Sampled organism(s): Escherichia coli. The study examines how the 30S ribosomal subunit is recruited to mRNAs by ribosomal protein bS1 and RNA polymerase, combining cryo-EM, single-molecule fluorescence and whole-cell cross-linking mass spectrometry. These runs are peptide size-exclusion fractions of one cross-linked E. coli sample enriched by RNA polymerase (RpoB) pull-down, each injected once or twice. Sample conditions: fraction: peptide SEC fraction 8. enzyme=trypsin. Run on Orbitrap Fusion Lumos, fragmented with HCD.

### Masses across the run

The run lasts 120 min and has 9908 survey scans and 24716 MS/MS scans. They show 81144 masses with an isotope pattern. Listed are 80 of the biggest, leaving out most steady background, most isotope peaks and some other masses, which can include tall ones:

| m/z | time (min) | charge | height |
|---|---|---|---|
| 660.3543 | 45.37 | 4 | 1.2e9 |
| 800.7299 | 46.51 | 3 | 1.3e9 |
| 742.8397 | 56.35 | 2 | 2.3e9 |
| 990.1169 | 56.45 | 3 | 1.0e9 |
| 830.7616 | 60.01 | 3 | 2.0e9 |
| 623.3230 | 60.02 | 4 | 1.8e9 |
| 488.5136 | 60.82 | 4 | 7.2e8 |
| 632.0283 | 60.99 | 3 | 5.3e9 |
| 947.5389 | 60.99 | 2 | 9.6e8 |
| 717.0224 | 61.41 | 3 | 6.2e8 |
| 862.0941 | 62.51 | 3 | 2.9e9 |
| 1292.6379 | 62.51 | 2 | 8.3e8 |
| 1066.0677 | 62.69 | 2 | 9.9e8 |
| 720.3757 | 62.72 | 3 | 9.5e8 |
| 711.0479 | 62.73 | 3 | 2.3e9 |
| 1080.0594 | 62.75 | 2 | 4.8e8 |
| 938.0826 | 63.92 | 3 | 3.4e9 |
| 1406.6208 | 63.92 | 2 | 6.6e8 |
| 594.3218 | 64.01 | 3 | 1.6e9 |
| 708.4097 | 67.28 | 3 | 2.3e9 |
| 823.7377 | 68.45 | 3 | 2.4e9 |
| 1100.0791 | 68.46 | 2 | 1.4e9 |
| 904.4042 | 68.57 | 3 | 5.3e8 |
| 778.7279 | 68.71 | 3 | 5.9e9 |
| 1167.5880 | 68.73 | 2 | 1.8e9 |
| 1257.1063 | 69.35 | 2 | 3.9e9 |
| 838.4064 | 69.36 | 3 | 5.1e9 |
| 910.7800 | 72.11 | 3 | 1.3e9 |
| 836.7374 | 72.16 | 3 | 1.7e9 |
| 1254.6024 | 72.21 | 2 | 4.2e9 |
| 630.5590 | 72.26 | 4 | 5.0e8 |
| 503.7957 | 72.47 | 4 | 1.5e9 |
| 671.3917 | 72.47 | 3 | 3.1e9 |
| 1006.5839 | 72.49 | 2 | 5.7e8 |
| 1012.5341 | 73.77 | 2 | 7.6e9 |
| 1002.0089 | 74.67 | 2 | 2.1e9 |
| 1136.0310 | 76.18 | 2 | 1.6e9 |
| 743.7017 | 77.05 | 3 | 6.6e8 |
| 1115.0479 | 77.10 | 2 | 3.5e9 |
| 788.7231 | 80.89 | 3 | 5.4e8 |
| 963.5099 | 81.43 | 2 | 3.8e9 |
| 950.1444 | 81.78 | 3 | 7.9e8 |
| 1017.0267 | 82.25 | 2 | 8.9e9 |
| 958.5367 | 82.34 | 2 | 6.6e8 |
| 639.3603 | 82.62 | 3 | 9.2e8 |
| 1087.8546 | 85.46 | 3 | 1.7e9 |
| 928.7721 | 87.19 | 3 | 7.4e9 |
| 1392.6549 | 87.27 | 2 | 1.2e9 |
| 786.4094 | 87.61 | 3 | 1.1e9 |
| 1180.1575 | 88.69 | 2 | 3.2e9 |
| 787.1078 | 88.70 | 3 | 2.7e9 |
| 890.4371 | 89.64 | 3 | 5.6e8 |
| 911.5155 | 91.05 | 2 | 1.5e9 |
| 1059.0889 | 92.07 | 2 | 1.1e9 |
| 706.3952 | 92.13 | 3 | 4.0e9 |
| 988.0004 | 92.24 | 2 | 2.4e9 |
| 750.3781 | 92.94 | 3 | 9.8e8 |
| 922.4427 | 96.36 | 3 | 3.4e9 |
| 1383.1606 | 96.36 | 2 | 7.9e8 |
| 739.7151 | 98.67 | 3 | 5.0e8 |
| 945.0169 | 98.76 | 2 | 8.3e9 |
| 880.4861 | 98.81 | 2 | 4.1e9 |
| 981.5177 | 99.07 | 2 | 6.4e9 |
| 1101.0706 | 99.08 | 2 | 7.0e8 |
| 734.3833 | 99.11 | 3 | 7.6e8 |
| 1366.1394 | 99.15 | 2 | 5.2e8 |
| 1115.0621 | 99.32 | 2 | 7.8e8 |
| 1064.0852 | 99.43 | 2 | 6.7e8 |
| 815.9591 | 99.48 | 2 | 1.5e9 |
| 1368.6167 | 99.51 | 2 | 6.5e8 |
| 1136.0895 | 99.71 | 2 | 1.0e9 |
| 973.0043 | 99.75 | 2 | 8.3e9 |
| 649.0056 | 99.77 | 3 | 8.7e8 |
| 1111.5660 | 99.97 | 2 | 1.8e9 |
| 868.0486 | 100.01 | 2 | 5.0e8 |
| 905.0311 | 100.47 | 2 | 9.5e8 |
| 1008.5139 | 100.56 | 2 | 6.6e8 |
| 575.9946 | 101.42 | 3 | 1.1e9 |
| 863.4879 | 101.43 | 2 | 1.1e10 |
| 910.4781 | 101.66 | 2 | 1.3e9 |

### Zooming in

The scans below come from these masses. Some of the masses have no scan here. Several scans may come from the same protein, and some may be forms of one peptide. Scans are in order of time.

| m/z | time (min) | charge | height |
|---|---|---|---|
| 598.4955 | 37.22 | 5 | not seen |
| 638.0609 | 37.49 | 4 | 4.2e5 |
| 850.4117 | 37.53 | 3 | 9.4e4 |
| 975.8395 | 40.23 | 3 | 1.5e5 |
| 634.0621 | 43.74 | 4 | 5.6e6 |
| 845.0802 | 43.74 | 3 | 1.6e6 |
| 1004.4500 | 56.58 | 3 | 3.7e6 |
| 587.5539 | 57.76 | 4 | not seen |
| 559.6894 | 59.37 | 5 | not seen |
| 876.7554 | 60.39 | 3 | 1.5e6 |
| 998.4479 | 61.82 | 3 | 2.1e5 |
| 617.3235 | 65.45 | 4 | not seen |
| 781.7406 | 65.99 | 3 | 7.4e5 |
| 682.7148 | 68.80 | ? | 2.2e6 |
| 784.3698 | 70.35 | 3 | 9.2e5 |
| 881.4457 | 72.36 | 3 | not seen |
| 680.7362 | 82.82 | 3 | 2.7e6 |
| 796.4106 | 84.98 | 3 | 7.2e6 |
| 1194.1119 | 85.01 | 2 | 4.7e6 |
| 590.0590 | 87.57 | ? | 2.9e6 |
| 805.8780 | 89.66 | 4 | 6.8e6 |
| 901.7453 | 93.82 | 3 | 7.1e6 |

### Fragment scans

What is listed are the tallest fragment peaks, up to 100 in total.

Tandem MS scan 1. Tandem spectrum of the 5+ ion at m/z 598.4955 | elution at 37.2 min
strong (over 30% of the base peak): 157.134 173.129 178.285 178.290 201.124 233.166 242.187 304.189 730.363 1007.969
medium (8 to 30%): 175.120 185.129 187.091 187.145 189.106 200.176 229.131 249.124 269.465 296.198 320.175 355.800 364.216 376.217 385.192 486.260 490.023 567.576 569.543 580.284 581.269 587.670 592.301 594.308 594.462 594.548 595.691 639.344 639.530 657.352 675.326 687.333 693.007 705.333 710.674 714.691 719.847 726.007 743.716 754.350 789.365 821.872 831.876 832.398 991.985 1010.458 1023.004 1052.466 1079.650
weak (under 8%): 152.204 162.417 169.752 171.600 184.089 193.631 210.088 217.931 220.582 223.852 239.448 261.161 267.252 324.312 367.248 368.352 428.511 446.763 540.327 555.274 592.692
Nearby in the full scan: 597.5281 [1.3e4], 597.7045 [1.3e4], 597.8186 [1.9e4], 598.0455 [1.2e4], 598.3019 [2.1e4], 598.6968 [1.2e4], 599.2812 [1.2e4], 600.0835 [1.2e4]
Assignments: no assignments
Candidate peptides: no confident match

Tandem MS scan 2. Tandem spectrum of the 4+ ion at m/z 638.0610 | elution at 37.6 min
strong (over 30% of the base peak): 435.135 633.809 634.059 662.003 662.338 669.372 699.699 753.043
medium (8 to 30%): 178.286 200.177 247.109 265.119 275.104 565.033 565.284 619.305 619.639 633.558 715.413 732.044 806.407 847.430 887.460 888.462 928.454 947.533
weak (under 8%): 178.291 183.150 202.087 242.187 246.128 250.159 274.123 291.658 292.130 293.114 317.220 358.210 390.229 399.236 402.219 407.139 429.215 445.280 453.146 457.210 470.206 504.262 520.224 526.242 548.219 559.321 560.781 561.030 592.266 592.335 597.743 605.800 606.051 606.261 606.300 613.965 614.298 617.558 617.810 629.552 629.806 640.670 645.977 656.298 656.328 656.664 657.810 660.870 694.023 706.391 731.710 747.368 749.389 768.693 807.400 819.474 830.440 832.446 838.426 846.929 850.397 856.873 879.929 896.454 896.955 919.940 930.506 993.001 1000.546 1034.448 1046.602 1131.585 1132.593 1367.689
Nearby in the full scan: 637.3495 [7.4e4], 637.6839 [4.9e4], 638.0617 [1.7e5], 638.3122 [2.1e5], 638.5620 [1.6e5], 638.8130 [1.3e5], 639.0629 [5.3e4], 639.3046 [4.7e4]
Assignments:
mz,ion
242.187,y(2)-H2O
246.128,int C(+57.02)I-CO
265.119,a(2)
274.123,int C(+57.02)I
275.104,b(2)-H2O
293.114,b(2)
317.220,y(3)
402.219,int C(+57.02)IK
435.135,b(3)-H2O
445.280,y(4)
453.146,b(3)
548.219,b(4)-H2O
559.321,y(5)
565.033,y(19) 4+
565.284,int YC(+57.02)IK
592.335,y(10) 2+
597.743,b(9)-H2O 2+
605.800,y(20) 4+
606.051,y(20) 4+ isotope
606.300,y(20) 4+ 2nd isotope
619.305,y(16) 3+
619.639,y(16) 3+ isotope
633.558,precursor-H2O 4+
633.809,precursor-NH3 4+
634.059,precursor-NH3 4+ isotope
662.003,y(17) 3+
662.338,y(17) 3+ isotope
669.372,y(12) 2+
699.699,y(18) 3+
706.391,y(6)
749.389,y(13) 2+
753.043,y(19) 3+
806.407,y(14) 2+
807.400,y(20) 3+
819.474,y(7)
856.873,b(14)-H2O 2+
879.929,y(15) 2+
896.454,y(16)-CH4SO 2+
896.955,y(16)-CH4SO 2+ isotope
919.940,y(16)-NH3 2+
928.454,y(16) 2+
930.506,y(8)-NH3
947.533,y(8)
1034.448,b(8)-H2O
1046.602,y(9)
Candidate peptides: {"EYC(+57.02)IKPM(+15.99)NC(+57.02)PGHVQIFNQGLK": "99%"}
From: Threonine--tRNA ligase (thrS, Q8XE27)

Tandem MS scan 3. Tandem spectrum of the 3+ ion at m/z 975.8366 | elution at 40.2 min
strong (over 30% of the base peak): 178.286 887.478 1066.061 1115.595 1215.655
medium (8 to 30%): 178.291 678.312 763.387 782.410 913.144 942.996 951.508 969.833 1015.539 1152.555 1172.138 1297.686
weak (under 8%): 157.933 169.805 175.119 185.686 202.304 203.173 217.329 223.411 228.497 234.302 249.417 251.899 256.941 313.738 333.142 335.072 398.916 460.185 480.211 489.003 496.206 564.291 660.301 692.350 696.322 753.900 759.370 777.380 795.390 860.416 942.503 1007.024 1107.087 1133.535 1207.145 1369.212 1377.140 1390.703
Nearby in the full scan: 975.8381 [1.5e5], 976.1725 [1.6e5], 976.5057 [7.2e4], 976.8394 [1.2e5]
Assignments: no assignments
Candidate peptides: no confident match

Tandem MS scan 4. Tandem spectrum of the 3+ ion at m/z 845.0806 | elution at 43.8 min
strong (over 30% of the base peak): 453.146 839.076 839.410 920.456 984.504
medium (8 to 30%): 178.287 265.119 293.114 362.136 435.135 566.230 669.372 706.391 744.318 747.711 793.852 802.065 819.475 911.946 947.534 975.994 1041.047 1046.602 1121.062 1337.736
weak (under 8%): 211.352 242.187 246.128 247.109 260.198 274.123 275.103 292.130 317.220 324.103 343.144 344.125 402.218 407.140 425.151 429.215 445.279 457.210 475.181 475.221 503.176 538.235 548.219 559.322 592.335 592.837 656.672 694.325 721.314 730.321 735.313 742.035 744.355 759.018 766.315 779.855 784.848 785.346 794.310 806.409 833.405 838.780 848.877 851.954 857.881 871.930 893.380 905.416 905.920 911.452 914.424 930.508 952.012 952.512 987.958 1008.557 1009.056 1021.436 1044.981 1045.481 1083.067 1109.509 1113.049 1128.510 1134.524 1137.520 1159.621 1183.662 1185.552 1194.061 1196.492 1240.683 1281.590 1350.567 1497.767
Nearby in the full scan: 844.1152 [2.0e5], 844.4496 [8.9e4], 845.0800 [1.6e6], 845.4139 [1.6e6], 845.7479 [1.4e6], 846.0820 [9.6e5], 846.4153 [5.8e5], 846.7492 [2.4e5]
Compared with scan 2, this peptide measures about 15.99 Da lighter. Shared peaks include scan 2's y(5), y(6), y(7), y(8), y(9), y(10) 2+, y(12) 2+ and y(14) 2+. Shifted by that mass, divided by the ion's charge: that scan's y(15) 2+ to 871.930, y(16) 2+ to 920.456, y(19) 3+ to 747.711, y(20) 3+ to 802.065.
Assignments:
mz,ion
242.187,y(2)-H2O
246.128,int C(+57.02)I-CO
260.198,y(2)
265.119,a(2)
274.123,int C(+57.02)I
275.103,b(2)-H2O
293.114,b(2)
317.220,y(3)
324.103,int YC(+57.02)
343.144,int PMN
402.218,int C(+57.02)IK
425.151,a(3)
435.135,b(3)-H2O
445.279,y(4)
453.146,b(3)
503.176,int PMNC(+57.02)
538.235,a(4)
548.219,b(4)-H2O
559.322,y(5)
566.230,b(4)
592.335,y(10) 2+
592.837,y(10) 2+ isotope
669.372,y(12) 2+
694.325,b(5)
706.391,y(6)
735.313,b(12)-H2O 2+
744.318,b(12) 2+
747.711,y(19) 3+
784.848,b(13)-H2O 2+
785.346,b(13)-NH3 2+
793.852,b(13) 2+
802.065,y(20) 3+
806.409,y(14) 2+
819.475,y(7)
839.076,precursor-H2O 3+
839.410,precursor-NH3 3+
848.877,b(14)-H2O 2+
857.881,b(14) 2+
871.930,y(15) 2+
905.416,b(15)-H2O 2+
905.920,b(15)-H2O 2+ isotope
911.946,y(16)-NH3 2+
914.424,b(15) 2+
920.456,y(16) 2+
930.508,y(8)-NH3
947.534,y(8)
975.994,y(17)-NH3 2+
984.504,y(17) 2+
987.958,b(16) 2+
1041.047,y(18) 2+
1044.981,b(17) 2+
1045.481,b(17) 2+ isotope
1046.602,y(9)
1121.062,y(19) 2+
1128.510,b(19)-H2O 2+
1137.520,b(19) 2+
1183.662,y(10)
1185.552,b(20)-NH3 2+
1194.061,b(20) 2+
1196.492,b(9)
1240.683,y(11)
1337.736,y(12)
1350.567,b(11)
1497.767,y(13)
Candidate peptides: {"EYC(+57.02)IKPMNC(+57.02)PGHVQIFNQGLK": "99%"}
From: Threonine--tRNA ligase (thrS, Q8XE27)

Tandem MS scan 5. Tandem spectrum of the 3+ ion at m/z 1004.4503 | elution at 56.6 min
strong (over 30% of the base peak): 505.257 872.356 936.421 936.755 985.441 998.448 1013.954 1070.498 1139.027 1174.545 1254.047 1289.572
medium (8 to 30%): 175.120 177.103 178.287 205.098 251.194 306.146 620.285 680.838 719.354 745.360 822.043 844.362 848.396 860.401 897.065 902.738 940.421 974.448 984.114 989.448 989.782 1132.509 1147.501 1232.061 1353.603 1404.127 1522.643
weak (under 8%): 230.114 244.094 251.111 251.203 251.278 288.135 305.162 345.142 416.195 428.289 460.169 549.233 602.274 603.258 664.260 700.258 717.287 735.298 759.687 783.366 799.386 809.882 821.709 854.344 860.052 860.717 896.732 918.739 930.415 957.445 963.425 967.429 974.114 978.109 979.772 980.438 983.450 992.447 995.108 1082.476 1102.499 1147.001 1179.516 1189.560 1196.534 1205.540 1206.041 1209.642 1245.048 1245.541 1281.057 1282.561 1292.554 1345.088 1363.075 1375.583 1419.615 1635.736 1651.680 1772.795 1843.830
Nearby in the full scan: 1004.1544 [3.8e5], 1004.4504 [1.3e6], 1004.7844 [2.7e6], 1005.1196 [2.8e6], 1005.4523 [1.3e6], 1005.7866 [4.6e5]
Assignments:
mz,ion
175.120,y(1)
177.103,a(2)
205.098,b(2)
230.114,int TQ
244.094,int QD
288.135,b(3)-H2O
306.146,b(3)
345.142,int TQD
416.195,b(4)-H2O
460.169,int TQDD
505.257,y(4)
549.233,b(5)
603.258,y(5)-NH3
620.285,y(5)
664.260,b(6)
680.838,y(11) 2+
717.287,b(7)-H2O
719.354,y(6)
735.298,b(7)
745.360,y(12) 2+
809.882,y(13) 2+
844.362,a(8)
848.396,y(7)
854.344,b(8)-H2O
860.401,y(14) 2+
872.356,b(8)
902.738,y(22) 3+
936.421,y(23) 3+
936.755,y(23) 3+ isotope
940.421,y(15) 2+
957.445,a(9)
963.425,y(8)
967.429,b(9)-H2O
985.441,b(9)
998.448,precursor-H2O 3+
1013.954,y(16) 2+
1070.498,y(17) 2+
1082.476,b(18) 2+
1102.499,y(9)-NH3
1132.509,b(10)
1139.027,y(18) 2+
1147.001,b(19) 2+
1147.501,b(19) 2+ isotope
1174.545,y(19) 2+
1196.534,b(20) 2+
1232.061,y(20) 2+
1245.048,b(21)-H2O 2+
1245.541,b(21)-NH3 2+
1254.047,b(21) 2+
1281.057,y(21)-NH3 2+
1282.561,b(22) 2+
1289.572,y(21) 2+
1345.088,y(22)-NH3 2+
1353.603,y(22) 2+
1375.583,b(12)-H2O
1404.127,y(23) 2+
1522.643,b(13)
1651.680,b(14)
Candidate peptides: {"GFTQDDAHIFC(+57.02)TEEQIRDEVN(+0.98)GC(+57.02)IR": "99%"}
From: Threonine--tRNA ligase (thrS, Q8XE27)

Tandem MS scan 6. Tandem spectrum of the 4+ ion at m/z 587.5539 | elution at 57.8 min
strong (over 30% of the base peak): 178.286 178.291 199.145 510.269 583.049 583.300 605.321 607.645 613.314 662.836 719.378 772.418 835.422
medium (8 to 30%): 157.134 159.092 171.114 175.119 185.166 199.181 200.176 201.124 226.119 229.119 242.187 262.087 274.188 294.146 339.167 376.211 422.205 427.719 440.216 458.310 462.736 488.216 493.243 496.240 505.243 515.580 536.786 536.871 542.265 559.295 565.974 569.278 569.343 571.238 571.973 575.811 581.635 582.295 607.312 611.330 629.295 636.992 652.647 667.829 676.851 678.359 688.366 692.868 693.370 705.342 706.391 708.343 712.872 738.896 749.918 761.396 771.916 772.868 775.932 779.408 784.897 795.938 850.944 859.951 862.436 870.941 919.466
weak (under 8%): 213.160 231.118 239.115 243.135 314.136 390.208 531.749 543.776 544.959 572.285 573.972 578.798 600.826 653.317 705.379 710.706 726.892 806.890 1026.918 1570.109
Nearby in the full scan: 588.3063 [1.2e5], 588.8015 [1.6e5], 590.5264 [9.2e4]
Assignments:
mz,ion
159.092,Imm-W
175.119,y(1)
339.167,b(3)-NH3
422.205,b(4)-NH3
493.243,b(5)-NH3
510.269,b(5)
583.049,precursor-H2O 4+
583.300,precursor-NH3 4+
605.321,y(9) 2+
613.314,y(15) 3+
629.295,int PATMID
636.992,y(16) 3+
653.317,y(5)-H2O
662.836,y(10) 2+
678.359,b(7)
719.378,y(11) 2+
761.396,b(8)-H2O
779.408,b(8)
784.897,y(12) 2+
835.422,y(13) 2+
870.941,y(14) 2+
919.466,y(15) 2+
Candidate peptides: {"QNLT(-18.01)APATMIDWRPVVHEMR": "40%"}
From: Xaa-Pro aminopeptidase (pepP, P15034), if the peptide is right

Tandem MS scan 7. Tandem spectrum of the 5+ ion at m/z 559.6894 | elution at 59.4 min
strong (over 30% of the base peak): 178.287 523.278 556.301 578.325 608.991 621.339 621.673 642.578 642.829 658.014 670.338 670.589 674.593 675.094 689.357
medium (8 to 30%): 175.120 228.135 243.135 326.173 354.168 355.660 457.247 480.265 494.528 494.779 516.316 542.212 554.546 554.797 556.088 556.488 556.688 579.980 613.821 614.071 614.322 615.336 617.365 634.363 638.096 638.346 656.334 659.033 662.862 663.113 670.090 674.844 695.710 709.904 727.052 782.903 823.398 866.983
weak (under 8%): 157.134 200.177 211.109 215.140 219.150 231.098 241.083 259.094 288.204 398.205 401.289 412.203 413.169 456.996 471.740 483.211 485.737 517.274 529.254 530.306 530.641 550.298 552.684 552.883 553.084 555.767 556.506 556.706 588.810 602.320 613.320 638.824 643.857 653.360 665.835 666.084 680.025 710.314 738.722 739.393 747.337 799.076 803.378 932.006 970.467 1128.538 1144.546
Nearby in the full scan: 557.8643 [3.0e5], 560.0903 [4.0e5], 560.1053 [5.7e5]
Assignments:
mz,ion
175.120,y(1)
211.109,b(2)-NH3
228.135,b(2)
243.135,y(4)-H2O 2+
355.660,b(6) 2+
412.203,b(7) 2+
480.265,y(12) 3+
485.737,b(8) 2+
523.278,y(13) 3+
529.254,b(9) 2+
555.767,b(10)-H2O 2+
556.088,precursor-H2O 5+
556.301,y(14) 3+
579.980,y(15) 3+
608.991,y(16) 3+
658.014,y(17) 3+
695.710,y(18) 3+
710.314,b(6)
738.722,y(19) 3+
823.398,b(7)
970.467,b(8)
1128.538,b(10)
Candidate peptides: {"VQDTHELFSAVETLSHMRPLRGDR": "90%"}
From: Peptidyl-lysine N-acetyltransferase PatZ (patZ, P76594)

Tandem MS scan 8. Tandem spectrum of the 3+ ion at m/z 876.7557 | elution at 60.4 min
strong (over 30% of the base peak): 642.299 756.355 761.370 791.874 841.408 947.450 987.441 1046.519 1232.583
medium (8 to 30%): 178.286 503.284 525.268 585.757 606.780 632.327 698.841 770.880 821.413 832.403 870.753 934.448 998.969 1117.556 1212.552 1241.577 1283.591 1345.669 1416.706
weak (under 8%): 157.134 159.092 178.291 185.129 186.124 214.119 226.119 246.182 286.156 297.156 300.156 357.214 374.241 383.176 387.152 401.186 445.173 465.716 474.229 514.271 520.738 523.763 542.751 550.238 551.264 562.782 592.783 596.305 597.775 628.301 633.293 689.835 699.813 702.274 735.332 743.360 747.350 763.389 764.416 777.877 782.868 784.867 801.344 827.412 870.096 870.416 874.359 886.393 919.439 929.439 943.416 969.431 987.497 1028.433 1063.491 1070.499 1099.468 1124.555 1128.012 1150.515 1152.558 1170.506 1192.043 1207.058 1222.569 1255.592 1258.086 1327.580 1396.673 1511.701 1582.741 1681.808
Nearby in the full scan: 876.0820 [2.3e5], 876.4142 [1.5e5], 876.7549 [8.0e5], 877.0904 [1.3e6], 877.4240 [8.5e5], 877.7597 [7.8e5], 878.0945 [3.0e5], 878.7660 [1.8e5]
Assignments:
mz,ion
157.134,a(2)
159.092,Imm-W
185.129,b(2)
226.119,int PQ
246.182,y(2)
286.156,int VW
297.156,int PQA
300.156,b(3)
357.214,y(3)-NH3
374.241,y(3)
387.152,int EEQ
445.173,int WEE
465.716,y(7)-NH3 2+
474.229,y(7) 2+
503.284,y(4)
523.763,y(8) 2+
525.268,int PQALD
542.751,b(10) 2+
596.305,int PQALDA
597.775,b(11)-H2O 2+
606.780,b(11) 2+
632.327,y(5)
633.293,b(12)-H2O 2+
642.299,b(12) 2+
689.835,b(13)-H2O 2+
698.841,b(13) 2+
743.360,y(6)-H2O
747.350,b(14)-H2O 2+
756.355,b(14) 2+
761.370,y(6)
782.868,b(15)-H2O 2+
791.874,b(15) 2+
821.413,y(14) 2+
832.403,b(16)-H2O 2+
841.408,b(16) 2+
870.753,precursor-H2O 3+
886.393,b(8)
934.448,b(17) 2+
947.450,y(7)
969.431,b(9)-H2O
987.441,b(9)
998.969,b(18) 2+
1046.519,y(8)
1063.491,b(19) 2+
1117.556,y(9)
1128.012,b(20) 2+
1192.043,b(21) 2+
1212.552,b(11)
1222.569,y(21) 2+
1232.583,y(10)
1241.577,b(22) 2+
1255.592,a(12)
1258.086,y(22) 2+
1283.591,b(12)
1345.669,y(11)
1396.673,b(13)
1416.706,y(12)
1511.701,b(14)
1582.741,b(15)
1681.808,b(16)
Candidate peptides: {"IADEARDDTPQALDAVWEEEQVK": "99%"}
From: Nitrate reductase molybdenum cofactor assembly chaperone NarJ (narJ, P0AF27)

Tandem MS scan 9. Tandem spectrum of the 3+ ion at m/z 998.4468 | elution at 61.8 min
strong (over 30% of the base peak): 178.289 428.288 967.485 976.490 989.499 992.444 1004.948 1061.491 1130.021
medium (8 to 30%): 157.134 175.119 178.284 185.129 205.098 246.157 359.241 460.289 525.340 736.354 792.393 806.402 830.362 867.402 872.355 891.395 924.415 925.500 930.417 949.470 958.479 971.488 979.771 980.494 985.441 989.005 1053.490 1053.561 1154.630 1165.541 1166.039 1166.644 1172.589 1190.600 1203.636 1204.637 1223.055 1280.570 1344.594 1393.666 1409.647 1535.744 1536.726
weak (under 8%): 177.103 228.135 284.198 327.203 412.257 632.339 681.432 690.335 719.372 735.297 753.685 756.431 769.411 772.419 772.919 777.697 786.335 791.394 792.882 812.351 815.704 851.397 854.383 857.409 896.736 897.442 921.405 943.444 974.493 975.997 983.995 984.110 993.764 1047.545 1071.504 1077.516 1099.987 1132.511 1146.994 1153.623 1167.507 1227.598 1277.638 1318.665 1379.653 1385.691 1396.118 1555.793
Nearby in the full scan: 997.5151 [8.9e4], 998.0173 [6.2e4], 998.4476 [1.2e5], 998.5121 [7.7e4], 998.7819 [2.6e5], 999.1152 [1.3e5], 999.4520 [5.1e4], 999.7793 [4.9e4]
Against scan 5, this peptide measures about 18.01 Da lighter. Shared peaks include scan 5's b(2), b(7), b(8), b(9), b(10), b(19) 2+ and y(1). Moved by the same mass, divided by the ion's charge: that scan's y(12) 2+ to 736.354, y(14) 2+ to 851.397, y(16) 2+ to 1004.948, y(17) 2+ to 1061.491, y(18) 2+ to 1130.021.
Assignments:
mz,ion
175.119,y(1)
177.103,a(2)
205.098,b(2)
735.297,b(7)
736.354,y(12) 2+
851.397,y(14) 2+
872.355,b(8)
896.736,y(22) 3+
930.417,y(23) 3+
985.441,b(9)
992.444,precursor-H2O 3+
1004.948,y(16) 2+
1061.491,y(17) 2+
1130.021,y(18) 2+
1132.511,b(10)
1146.994,b(19) 2+
1165.541,y(19) 2+
1166.039,y(19) 2+ isotope
1223.055,y(20) 2+
1280.570,y(21) 2+
1344.594,y(22) 2+
Candidate peptides: {"GFTQDDAHIFC(+57.02)TEEQIRDEVN(-17.03)GC(+57.02)IR": "65%"}
From: Threonine--tRNA ligase (thrS, Q8XE27), if the peptide is right

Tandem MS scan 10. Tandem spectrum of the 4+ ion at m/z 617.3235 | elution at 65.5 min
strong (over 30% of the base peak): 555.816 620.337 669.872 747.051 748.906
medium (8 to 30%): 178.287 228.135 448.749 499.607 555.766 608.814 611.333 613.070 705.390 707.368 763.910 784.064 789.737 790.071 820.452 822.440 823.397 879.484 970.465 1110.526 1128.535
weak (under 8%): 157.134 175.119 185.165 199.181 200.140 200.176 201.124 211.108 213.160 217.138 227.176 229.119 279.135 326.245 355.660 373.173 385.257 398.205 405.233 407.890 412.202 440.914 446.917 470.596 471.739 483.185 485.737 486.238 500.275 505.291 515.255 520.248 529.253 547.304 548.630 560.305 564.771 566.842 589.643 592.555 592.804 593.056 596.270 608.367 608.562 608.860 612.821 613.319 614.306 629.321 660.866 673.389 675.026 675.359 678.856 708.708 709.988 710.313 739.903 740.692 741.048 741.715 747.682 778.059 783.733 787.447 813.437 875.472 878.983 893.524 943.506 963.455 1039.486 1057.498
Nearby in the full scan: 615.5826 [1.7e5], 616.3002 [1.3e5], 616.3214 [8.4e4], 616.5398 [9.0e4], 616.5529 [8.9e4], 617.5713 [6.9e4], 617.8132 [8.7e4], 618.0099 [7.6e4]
Against scan 7, the neutral mass is about 328.15 Da lighter. Recurring here: scan 7's b(6) 2+, b(7), b(7) 2+, b(8), b(8) 2+, b(9) 2+, b(10) and y(1). Shifted by that mass, divided by the ion's charge: that scan's y(14) 3+ to 446.917 (y(11) 3+ here), y(15) 3+ to 470.596 (y(12) 3+ here), y(16) 3+ to 499.607 (y(13) 3+ here), y(17) 3+ to 548.630 (y(14) 3+ here).
Assignments:
mz,ion
175.119,y(1)
200.140,a(2)
201.124,int LS
211.108,b(2)-NH3
228.135,b(2)
229.119,int VE
355.660,b(6) 2+
385.257,y(3)
405.233,y(6) 2+
412.202,b(7) 2+
446.917,y(11) 3+
448.749,y(7) 2+
470.596,y(12) 3+
483.185,int DTHE
485.737,b(8) 2+
499.607,y(13) 3+
505.291,y(8) 2+
520.248,b(9)-H2O 2+
529.253,b(9) 2+
547.304,y(9)-NH3 2+
548.630,y(14) 3+
555.766,b(10)-H2O 2+
555.816,y(9) 2+
564.771,b(10) 2+
592.555,y(20) 4+
592.804,y(20) 4+ isotope
593.056,y(20) 4+ 2nd isotope
611.333,y(10)-H2O 2+
612.821,precursor-H2O 4+
613.070,precursor-NH3 4+
613.319,precursor-NH3 4+ isotope
614.306,b(11) 2+
620.337,y(10) 2+
660.866,y(11)-H2O 2+
669.872,y(11) 2+
675.026,y(17) 3+
675.359,y(17) 3+ isotope
705.390,y(12) 2+
708.708,y(18) 3+
710.313,b(6)
739.903,y(13)-H2O 2+
747.051,y(19) 3+
748.906,y(13) 2+
789.737,y(20) 3+
790.071,y(20) 3+ isotope
813.437,y(14)-H2O 2+
822.440,y(14) 2+
823.397,b(7)
878.983,y(15) 2+
879.484,y(15) 2+ isotope
943.506,y(16) 2+
963.455,b(17) 2+
970.465,b(8)
1039.486,b(9)-H2O
1057.498,b(9)
1110.526,b(10)-H2O
1128.535,b(10)
Candidate peptides: {"VQDTHELFSAVETLSHMRPLR": "99%"}
From: Peptidyl-lysine N-acetyltransferase PatZ (patZ, P76594)

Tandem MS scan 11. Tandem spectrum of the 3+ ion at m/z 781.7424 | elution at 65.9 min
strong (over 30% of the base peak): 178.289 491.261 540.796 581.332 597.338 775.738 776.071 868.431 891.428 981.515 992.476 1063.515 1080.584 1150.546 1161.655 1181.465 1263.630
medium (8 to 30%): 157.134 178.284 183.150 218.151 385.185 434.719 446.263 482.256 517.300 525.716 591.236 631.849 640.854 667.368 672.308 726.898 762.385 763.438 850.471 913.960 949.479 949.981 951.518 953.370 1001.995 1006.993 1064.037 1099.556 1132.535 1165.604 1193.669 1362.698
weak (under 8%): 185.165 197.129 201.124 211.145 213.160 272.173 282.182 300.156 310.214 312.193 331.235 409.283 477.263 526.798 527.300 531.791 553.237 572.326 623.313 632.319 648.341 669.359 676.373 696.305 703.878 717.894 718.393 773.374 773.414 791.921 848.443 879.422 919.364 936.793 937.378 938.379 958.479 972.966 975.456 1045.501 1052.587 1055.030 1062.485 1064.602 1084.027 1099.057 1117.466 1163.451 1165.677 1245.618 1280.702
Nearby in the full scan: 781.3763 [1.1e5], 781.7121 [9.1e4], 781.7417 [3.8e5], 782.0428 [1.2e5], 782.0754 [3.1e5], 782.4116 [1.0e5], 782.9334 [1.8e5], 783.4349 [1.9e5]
Assignments:
mz,ion
185.165,int VL-CO
197.129,int PV
201.124,y(2)-NH3
213.160,int VL
218.151,y(2)
300.156,int ADI
310.214,int PVL
331.235,y(3)
385.185,b(7) 2+
409.283,int PVLV
434.719,b(8) 2+
446.263,y(4)
482.256,b(9)-H2O 2+
491.261,b(9) 2+
517.300,y(5)
531.791,b(10)-H2O 2+
540.796,b(10) 2+
597.338,b(11) 2+
623.313,y(12)-H2O 2+
631.849,b(12)-H2O 2+
632.319,y(12) 2+
640.854,b(12) 2+
648.341,y(6)
667.368,b(13)-H2O 2+
672.308,b(6)
676.373,b(13) 2+
717.894,b(14)-H2O 2+
718.393,b(14)-H2O 2+ isotope
726.898,b(14) 2+
762.385,y(7)
775.738,precursor-H2O 3+
776.071,precursor-NH3 3+
848.443,b(16) 2+
868.431,b(8)
891.428,y(8)
913.960,b(17) 2+
949.479,b(18) 2+
949.981,b(18) 2+ isotope
975.456,y(9)-NH3
981.515,b(9)
992.476,y(9)
1006.993,b(19) 2+
1045.501,y(10)-H2O
1052.587,a(10)
1055.030,b(20)-NH3 2+
1063.515,y(10)
1080.584,b(10)
1099.057,b(21) 2+
1099.556,b(21) 2+ isotope
1132.535,y(11)-H2O
1150.546,y(11)
1165.677,a(11)
1193.669,b(11)
1245.618,y(12)-H2O
1263.630,y(12)
1280.702,b(12)
1362.698,y(13)
Candidate peptides: {"NRGDQTPVLVISATENMADIAK": "99%"}
From: Regulator of RpoS (rssB, P0AEV2)
Another precursor seems to contribute: EM(+15.99)FREDEPMPLTSGEFAVLK (3+, m/z 781.38): y(7) 763.438, y(8) 850.471, y(9) 951.518, b(7) 953.370, y(10) 1064.602, y(11) 1161.655, b(9) 1181.465

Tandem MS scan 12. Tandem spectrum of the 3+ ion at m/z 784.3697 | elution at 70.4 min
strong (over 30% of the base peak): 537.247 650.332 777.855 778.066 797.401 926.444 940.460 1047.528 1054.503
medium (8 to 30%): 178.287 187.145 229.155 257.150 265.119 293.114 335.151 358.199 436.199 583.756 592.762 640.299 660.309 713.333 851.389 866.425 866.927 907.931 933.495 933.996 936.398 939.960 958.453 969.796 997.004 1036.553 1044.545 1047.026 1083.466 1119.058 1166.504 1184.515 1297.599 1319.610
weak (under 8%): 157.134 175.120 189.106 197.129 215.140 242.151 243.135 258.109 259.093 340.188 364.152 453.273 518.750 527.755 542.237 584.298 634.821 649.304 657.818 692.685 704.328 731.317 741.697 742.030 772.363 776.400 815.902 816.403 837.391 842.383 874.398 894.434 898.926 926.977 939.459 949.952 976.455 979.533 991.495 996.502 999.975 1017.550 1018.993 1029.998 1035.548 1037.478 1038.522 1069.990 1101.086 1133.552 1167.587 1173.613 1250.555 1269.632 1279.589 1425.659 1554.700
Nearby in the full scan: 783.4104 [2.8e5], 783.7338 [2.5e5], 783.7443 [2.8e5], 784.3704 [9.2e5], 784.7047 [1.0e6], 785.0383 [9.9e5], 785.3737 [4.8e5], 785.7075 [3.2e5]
Assignments:
mz,ion
175.120,y(1)
187.145,int TL-CO
197.129,int TL-H2O
215.140,int TL
242.151,int LQ
258.109,int QE
259.093,int EE
265.119,a(2)
293.114,b(2)
335.151,y(2)
364.152,b(3)
436.199,y(3)
518.750,y(8)-H2O 2+
527.755,y(8) 2+
537.247,y(4)
542.237,b(9) 2+
583.756,b(10)-H2O 2+
584.298,y(9) 2+
592.762,b(10) 2+
634.821,y(10) 2+
640.299,b(11)-H2O 2+
649.304,b(11) 2+
650.332,y(5)
704.328,b(12)-H2O 2+
713.333,b(12) 2+
777.855,b(13) 2+
797.401,y(6)
837.391,y(13) 2+
842.383,b(14)-H2O 2+
851.389,b(14) 2+
898.926,b(15)-H2O 2+
907.931,b(15) 2+
926.444,y(7)
936.398,b(8)
958.453,b(16) 2+
999.975,b(17)-H2O 2+
1029.998,y(17) 2+
1037.478,y(8)-NH3
1054.503,y(8)
1083.466,b(9)
1166.504,b(10)-H2O
1167.587,y(9)
1184.515,b(10)
1279.589,b(11)-H2O
1297.599,b(11)
1425.659,b(12)
1554.700,b(13)
Candidate peptides: {"YEAAKDEEFTLQEFLTTC(+57.02)R": "99%"}
From: Serine/threonine kinase YeaG (yeaG, P0ACY5)

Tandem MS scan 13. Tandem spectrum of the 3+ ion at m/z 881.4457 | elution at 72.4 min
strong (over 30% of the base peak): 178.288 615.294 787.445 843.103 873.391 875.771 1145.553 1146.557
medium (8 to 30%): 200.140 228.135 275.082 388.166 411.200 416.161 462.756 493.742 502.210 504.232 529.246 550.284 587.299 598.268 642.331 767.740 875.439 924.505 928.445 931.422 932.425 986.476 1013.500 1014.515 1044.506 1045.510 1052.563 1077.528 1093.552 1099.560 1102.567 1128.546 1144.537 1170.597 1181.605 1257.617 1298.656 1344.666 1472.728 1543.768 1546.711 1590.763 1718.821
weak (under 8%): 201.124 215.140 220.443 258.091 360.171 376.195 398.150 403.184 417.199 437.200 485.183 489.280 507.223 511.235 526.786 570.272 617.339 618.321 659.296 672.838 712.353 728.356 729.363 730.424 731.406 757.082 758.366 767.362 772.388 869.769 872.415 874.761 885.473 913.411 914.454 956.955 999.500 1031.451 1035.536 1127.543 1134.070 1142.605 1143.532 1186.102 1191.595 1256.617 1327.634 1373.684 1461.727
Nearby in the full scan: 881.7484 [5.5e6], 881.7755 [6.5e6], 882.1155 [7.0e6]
Assignments:
mz,ion
200.140,int LN-CO
228.135,int LN
376.195,y(3)
388.166,int GQAM
437.200,b(8) 2+
462.756,y(8) 2+
489.280,y(4)
493.742,b(9) 2+
526.786,y(9) 2+
550.284,b(10) 2+
617.339,y(5)
659.296,b(6)
672.838,y(11) 2+
728.356,y(12)-NH3 2+
730.424,y(6)
758.366,b(7)
772.388,y(13) 2+
787.445,y(7)
843.103,y(22) 3+
873.391,b(8)
875.439,precursor-H2O 3+
875.771,precursor-NH3 3+
885.473,y(15) 2+
924.505,y(8)
928.445,b(16) 2+
956.955,b(17) 2+
986.476,b(9)
1013.500,b(18) 2+
1035.536,y(9)-NH3
1052.563,y(9)
1077.528,b(19) 2+
1093.552,y(19) 2+
1099.560,b(10)
1134.070,b(20) 2+
1142.605,a(11)
1170.597,b(11)
1181.605,y(10)
1186.102,y(21) 2+
1298.656,b(12)
1327.634,y(11)-NH3
1344.666,y(11)
1461.727,b(13)
1472.728,y(12)
1543.768,y(13)
1590.763,b(14)
1718.821,b(15)
Candidate peptides: {"DRGQAMVDLLAQYEQHGLQLNSR": "99%"}
From: Nitrate reductase molybdenum cofactor assembly chaperone NarJ (narJ, P0AF27)

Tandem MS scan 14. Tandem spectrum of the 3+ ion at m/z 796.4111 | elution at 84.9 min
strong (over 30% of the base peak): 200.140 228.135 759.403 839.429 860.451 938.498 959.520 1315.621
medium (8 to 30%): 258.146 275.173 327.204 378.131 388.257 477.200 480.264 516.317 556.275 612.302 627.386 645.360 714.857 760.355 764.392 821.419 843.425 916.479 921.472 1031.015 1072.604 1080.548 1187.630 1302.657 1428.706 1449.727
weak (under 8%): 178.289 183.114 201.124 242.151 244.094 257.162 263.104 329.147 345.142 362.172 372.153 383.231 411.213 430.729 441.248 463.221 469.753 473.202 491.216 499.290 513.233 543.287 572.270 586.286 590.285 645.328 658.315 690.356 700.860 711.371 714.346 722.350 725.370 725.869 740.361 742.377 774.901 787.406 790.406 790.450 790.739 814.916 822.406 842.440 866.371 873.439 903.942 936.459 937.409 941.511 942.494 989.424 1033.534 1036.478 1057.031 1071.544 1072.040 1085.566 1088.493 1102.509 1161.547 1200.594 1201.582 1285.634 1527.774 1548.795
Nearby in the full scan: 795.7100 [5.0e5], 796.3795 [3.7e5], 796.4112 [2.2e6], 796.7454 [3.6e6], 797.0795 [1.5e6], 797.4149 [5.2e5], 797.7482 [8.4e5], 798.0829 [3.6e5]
Assignments:
mz,ion
183.114,int VT-H2O
200.140,a(2)
201.124,int VT
228.135,b(2)
242.151,int QI
244.094,int NE
257.162,y(2)-H2O
258.146,y(2)-NH3
263.104,int FD
275.173,y(2)
327.204,b(3)
329.147,int VND
345.142,int TNE
362.172,int VFD
372.153,int NEQ
378.131,int FDD
383.231,int PSVV
388.257,y(3)
430.729,y(7) 2+
441.248,b(4)
473.202,int TNEQ
477.200,int VFDD
480.264,y(8) 2+
491.216,int FDDI
499.290,y(4)-NH3
516.317,y(4)
556.275,b(5)
645.328,int PSVVFD
645.360,y(5)
722.350,b(7)-H2O
725.370,y(12) 2+
725.869,y(12) 2+ isotope
740.361,b(7)
742.377,y(6)-NH3
759.403,y(6)
774.901,y(13) 2+
790.406,precursor-H2O 3+
790.739,precursor-NH3 3+
821.419,b(8)-H2O
822.406,b(8)-NH3
839.429,b(8)
842.440,y(7)-H2O
843.425,y(7)-NH3
860.451,y(7)
916.479,y(16) 2+
921.472,b(9)-NH3
938.498,b(9)
941.511,y(8)-H2O
942.494,y(8)-NH3
959.520,y(8)
1031.015,y(18) 2+
1071.544,y(19)-H2O 2+
1072.040,y(19)-NH3 2+
1072.604,y(9)
1080.548,y(19) 2+
1085.566,b(10)
1187.630,y(10)
1200.594,b(11)
1285.634,y(11)-NH3
1302.657,y(11)
1315.621,b(12)
1428.706,b(13)
1449.727,y(12)
1527.774,b(14)
1548.795,y(13)
Candidate peptides: {"NIVNDPSVVFDDIVTNEQIQK": "99%"}
From: Ribonucleoside-diphosphate reductase 1 subunit beta (nrdB, P69925)

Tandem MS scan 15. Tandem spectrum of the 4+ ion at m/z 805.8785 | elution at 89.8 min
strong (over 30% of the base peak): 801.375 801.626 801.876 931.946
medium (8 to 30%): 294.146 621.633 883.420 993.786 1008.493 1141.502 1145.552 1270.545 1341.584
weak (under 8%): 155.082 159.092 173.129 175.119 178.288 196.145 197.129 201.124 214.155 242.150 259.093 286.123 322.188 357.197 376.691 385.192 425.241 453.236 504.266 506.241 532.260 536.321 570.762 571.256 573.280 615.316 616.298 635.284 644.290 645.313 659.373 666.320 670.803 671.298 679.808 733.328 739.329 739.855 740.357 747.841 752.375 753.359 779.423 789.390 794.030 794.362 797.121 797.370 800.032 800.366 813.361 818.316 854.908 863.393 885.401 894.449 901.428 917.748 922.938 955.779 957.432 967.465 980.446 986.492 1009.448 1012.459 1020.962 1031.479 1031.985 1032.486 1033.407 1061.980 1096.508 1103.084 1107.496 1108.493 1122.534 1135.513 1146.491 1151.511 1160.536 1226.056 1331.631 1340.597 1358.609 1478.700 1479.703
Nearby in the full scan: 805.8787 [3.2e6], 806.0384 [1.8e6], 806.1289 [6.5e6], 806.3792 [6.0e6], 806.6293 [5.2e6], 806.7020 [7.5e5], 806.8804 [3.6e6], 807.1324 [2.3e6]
Assignments:
mz,ion
155.082,int PG
159.092,Imm-W
175.119,y(1)
214.155,a(2)
242.150,b(2)
259.093,int EE
286.123,int PGM
322.188,y(2)
376.691,b(6)-H2O 2+
385.192,int PGMV
453.236,b(4)-NH3
506.241,b(8)-H2O 2+
532.260,int PGMVF
536.321,y(4)
570.762,b(9)-H2O 2+
571.256,b(9)-NH3 2+
573.280,y(9) 2+
615.316,b(5)-H2O
616.298,b(5)-NH3
621.633,y(15) 3+
635.284,b(10)-H2O 2+
644.290,b(10) 2+
645.313,y(16) 3+
666.320,y(10) 2+
670.803,b(11)-H2O 2+
671.298,b(11)-NH3 2+
679.808,b(11) 2+
739.855,y(11) 2+
740.357,y(11) 2+ isotope
747.841,b(13)-H2O 2+
752.375,b(6)-H2O
753.359,b(6)-NH3
779.423,y(6)
789.390,y(12) 2+
801.375,precursor-H2O 4+
801.626,precursor-NH3 4+
801.876,precursor-NH3 4+ isotope
813.361,b(14)-H2O 2+
854.908,y(13) 2+
863.393,y(21) 3+
883.420,y(14) 2+
894.449,y(7)
901.428,b(7)
917.748,y(22) 3+
922.938,y(15)-H2O 2+
931.946,y(15) 2+
967.465,y(16) 2+
993.786,y(24) 3+
1008.493,y(8)
1012.459,b(8)-NH3
1031.479,y(25) 3+
1031.985,y(17) 2+
1032.486,y(17) 2+ isotope
1096.508,y(18) 2+
1141.502,b(9)-NH3
1145.552,y(9)
1160.536,y(19) 2+
1226.056,y(20) 2+
1270.545,b(10)-NH3
1331.631,y(10)
1340.597,b(11)-H2O
1341.584,b(11)-NH3
1358.609,b(11)
1478.700,y(11)
1479.703,y(11) isotope
Candidate peptides: {"QLDLYHMQEEAPGMVFWHNDGWTIFR": "99%"}
From: Threonine--tRNA ligase (thrS, Q8XE27)

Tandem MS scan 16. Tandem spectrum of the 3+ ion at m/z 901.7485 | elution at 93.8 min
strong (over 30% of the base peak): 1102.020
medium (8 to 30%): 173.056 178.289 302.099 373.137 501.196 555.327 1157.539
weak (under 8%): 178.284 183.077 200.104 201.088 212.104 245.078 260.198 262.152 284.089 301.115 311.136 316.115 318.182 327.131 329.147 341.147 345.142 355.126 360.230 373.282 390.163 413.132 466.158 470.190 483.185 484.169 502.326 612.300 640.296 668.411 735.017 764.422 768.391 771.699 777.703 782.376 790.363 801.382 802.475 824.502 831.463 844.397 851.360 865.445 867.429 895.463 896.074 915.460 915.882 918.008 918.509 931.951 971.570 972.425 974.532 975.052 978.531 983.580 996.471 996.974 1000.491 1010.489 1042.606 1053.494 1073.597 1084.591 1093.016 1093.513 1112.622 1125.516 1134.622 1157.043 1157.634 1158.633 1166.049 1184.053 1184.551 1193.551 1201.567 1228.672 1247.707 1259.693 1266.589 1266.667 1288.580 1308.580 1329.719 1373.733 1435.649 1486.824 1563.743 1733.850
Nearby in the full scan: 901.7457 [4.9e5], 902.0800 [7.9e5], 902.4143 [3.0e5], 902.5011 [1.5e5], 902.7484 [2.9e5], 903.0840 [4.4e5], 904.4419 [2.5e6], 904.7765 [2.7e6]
Assignments:
mz,ion
173.056,b(2)
183.077,int EA-H2O
200.104,int AQ
201.088,int EA
212.104,int PN
245.078,int DE
260.198,y(2)
284.089,b(3)-H2O
302.099,b(3)
311.136,int EAQ-H2O
316.115,int DEA
329.147,int EAQ
341.147,int PNE
345.142,a(4)
355.126,b(4)-H2O
373.137,b(4)
373.282,y(3)
470.190,int PNEE
483.185,b(5)-H2O
484.169,b(5)-NH3
501.196,b(5)
502.326,y(4)
640.296,int PNEEGL
764.422,y(6)
782.376,y(12) 2+
801.382,y(20) 3+
844.397,y(21) 3+
867.429,y(14) 2+
895.463,y(7)
896.074,precursor-NH3 3+
931.951,y(15) 2+
996.471,y(16) 2+
996.974,y(16) 2+ isotope
1010.489,y(8)
1053.494,y(17) 2+
1093.016,y(18)-H2O 2+
1093.513,y(18)-NH3 2+
1102.020,y(18) 2+
1125.516,y(9)
1157.043,y(19)-H2O 2+
1157.539,y(19)-NH3 2+
1166.049,y(19) 2+
1201.567,y(20) 2+
1288.580,y(10)
1435.649,y(11)
1563.743,y(12)
1733.850,y(14)
Candidate peptides: {"GDEAQPNEEGLKFYDDMFDELLK": "99%"}
From: 6-phospho-beta-glucosidase BglA (bglA, Q46829)

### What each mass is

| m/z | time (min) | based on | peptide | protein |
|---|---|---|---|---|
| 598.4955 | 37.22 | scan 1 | unknown | - |
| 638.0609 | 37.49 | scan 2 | EYC(+57.02)IKPM(+15.99)NC(+57.02)PGHVQIFNQGLK | thrS |
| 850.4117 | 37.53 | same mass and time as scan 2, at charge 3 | EYC(+57.02)IKPM(+15.99)NC(+57.02)PGHVQIFNQGLK | thrS |
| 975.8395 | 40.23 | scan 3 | unknown | - |
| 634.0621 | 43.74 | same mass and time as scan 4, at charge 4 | EYC(+57.02)IKPMNC(+57.02)PGHVQIFNQGLK | thrS |
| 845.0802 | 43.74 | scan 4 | EYC(+57.02)IKPMNC(+57.02)PGHVQIFNQGLK | thrS |
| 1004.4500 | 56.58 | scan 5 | GFTQDDAHIFC(+57.02)TEEQIRDEVN(+0.98)GC(+57.02)IR | thrS |
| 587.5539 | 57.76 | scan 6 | QNLT(-18.01)APATMIDWRPVVHEMR (only a guess) | pepP, if the peptide is right |
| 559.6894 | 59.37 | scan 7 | VQDTHELFSAVETLSHMRPLRGDR | patZ |
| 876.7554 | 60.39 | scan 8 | IADEARDDTPQALDAVWEEEQVK | narJ |
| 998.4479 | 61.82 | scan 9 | GFTQDDAHIFC(+57.02)TEEQIRDEVN(-17.03)GC(+57.02)IR (uncertain) | thrS, if the peptide is right |
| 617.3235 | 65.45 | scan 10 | VQDTHELFSAVETLSHMRPLR | patZ |
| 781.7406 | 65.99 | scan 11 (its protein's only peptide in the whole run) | NRGDQTPVLVISATENMADIAK | rssB (rests on one peptide) |
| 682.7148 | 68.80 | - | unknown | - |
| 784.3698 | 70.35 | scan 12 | YEAAKDEEFTLQEFLTTC(+57.02)R | yeaG |
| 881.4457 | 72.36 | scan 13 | DRGQAMVDLLAQYEQHGLQLNSR | narJ |
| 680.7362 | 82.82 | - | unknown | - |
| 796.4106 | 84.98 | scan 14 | NIVNDPSVVFDDIVTNEQIQK | nrdB |
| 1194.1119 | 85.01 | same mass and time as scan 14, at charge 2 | NIVNDPSVVFDDIVTNEQIQK | nrdB |
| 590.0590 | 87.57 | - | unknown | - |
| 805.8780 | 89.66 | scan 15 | QLDLYHMQEEAPGMVFWHNDGWTIFR | thrS |
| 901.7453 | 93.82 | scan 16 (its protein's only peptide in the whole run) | GDEAQPNEEGLKFYDDMFDELLK | bglA (rests on one peptide) |

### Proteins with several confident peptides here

- Scans 2, 4, 5 and 15: 3 peptides of Threonine--tRNA ligase (thrS, Q8XE27). These scans cover residues 250-275, 326-346 and 378-402 of its 642 residues. Scan 9 may belong here too.
- Scans 7 and 10: 2 peptides of Peptidyl-lysine N-acetyltransferase PatZ (patZ, P76594). These scans cover residues 267-290 of its 886 residues.
- Scans 8 and 13: 2 peptides of Nitrate reductase molybdenum cofactor assembly chaperone NarJ (narJ, P0AF27). These scans cover residues 86-108 and 178-200 of its 236 residues.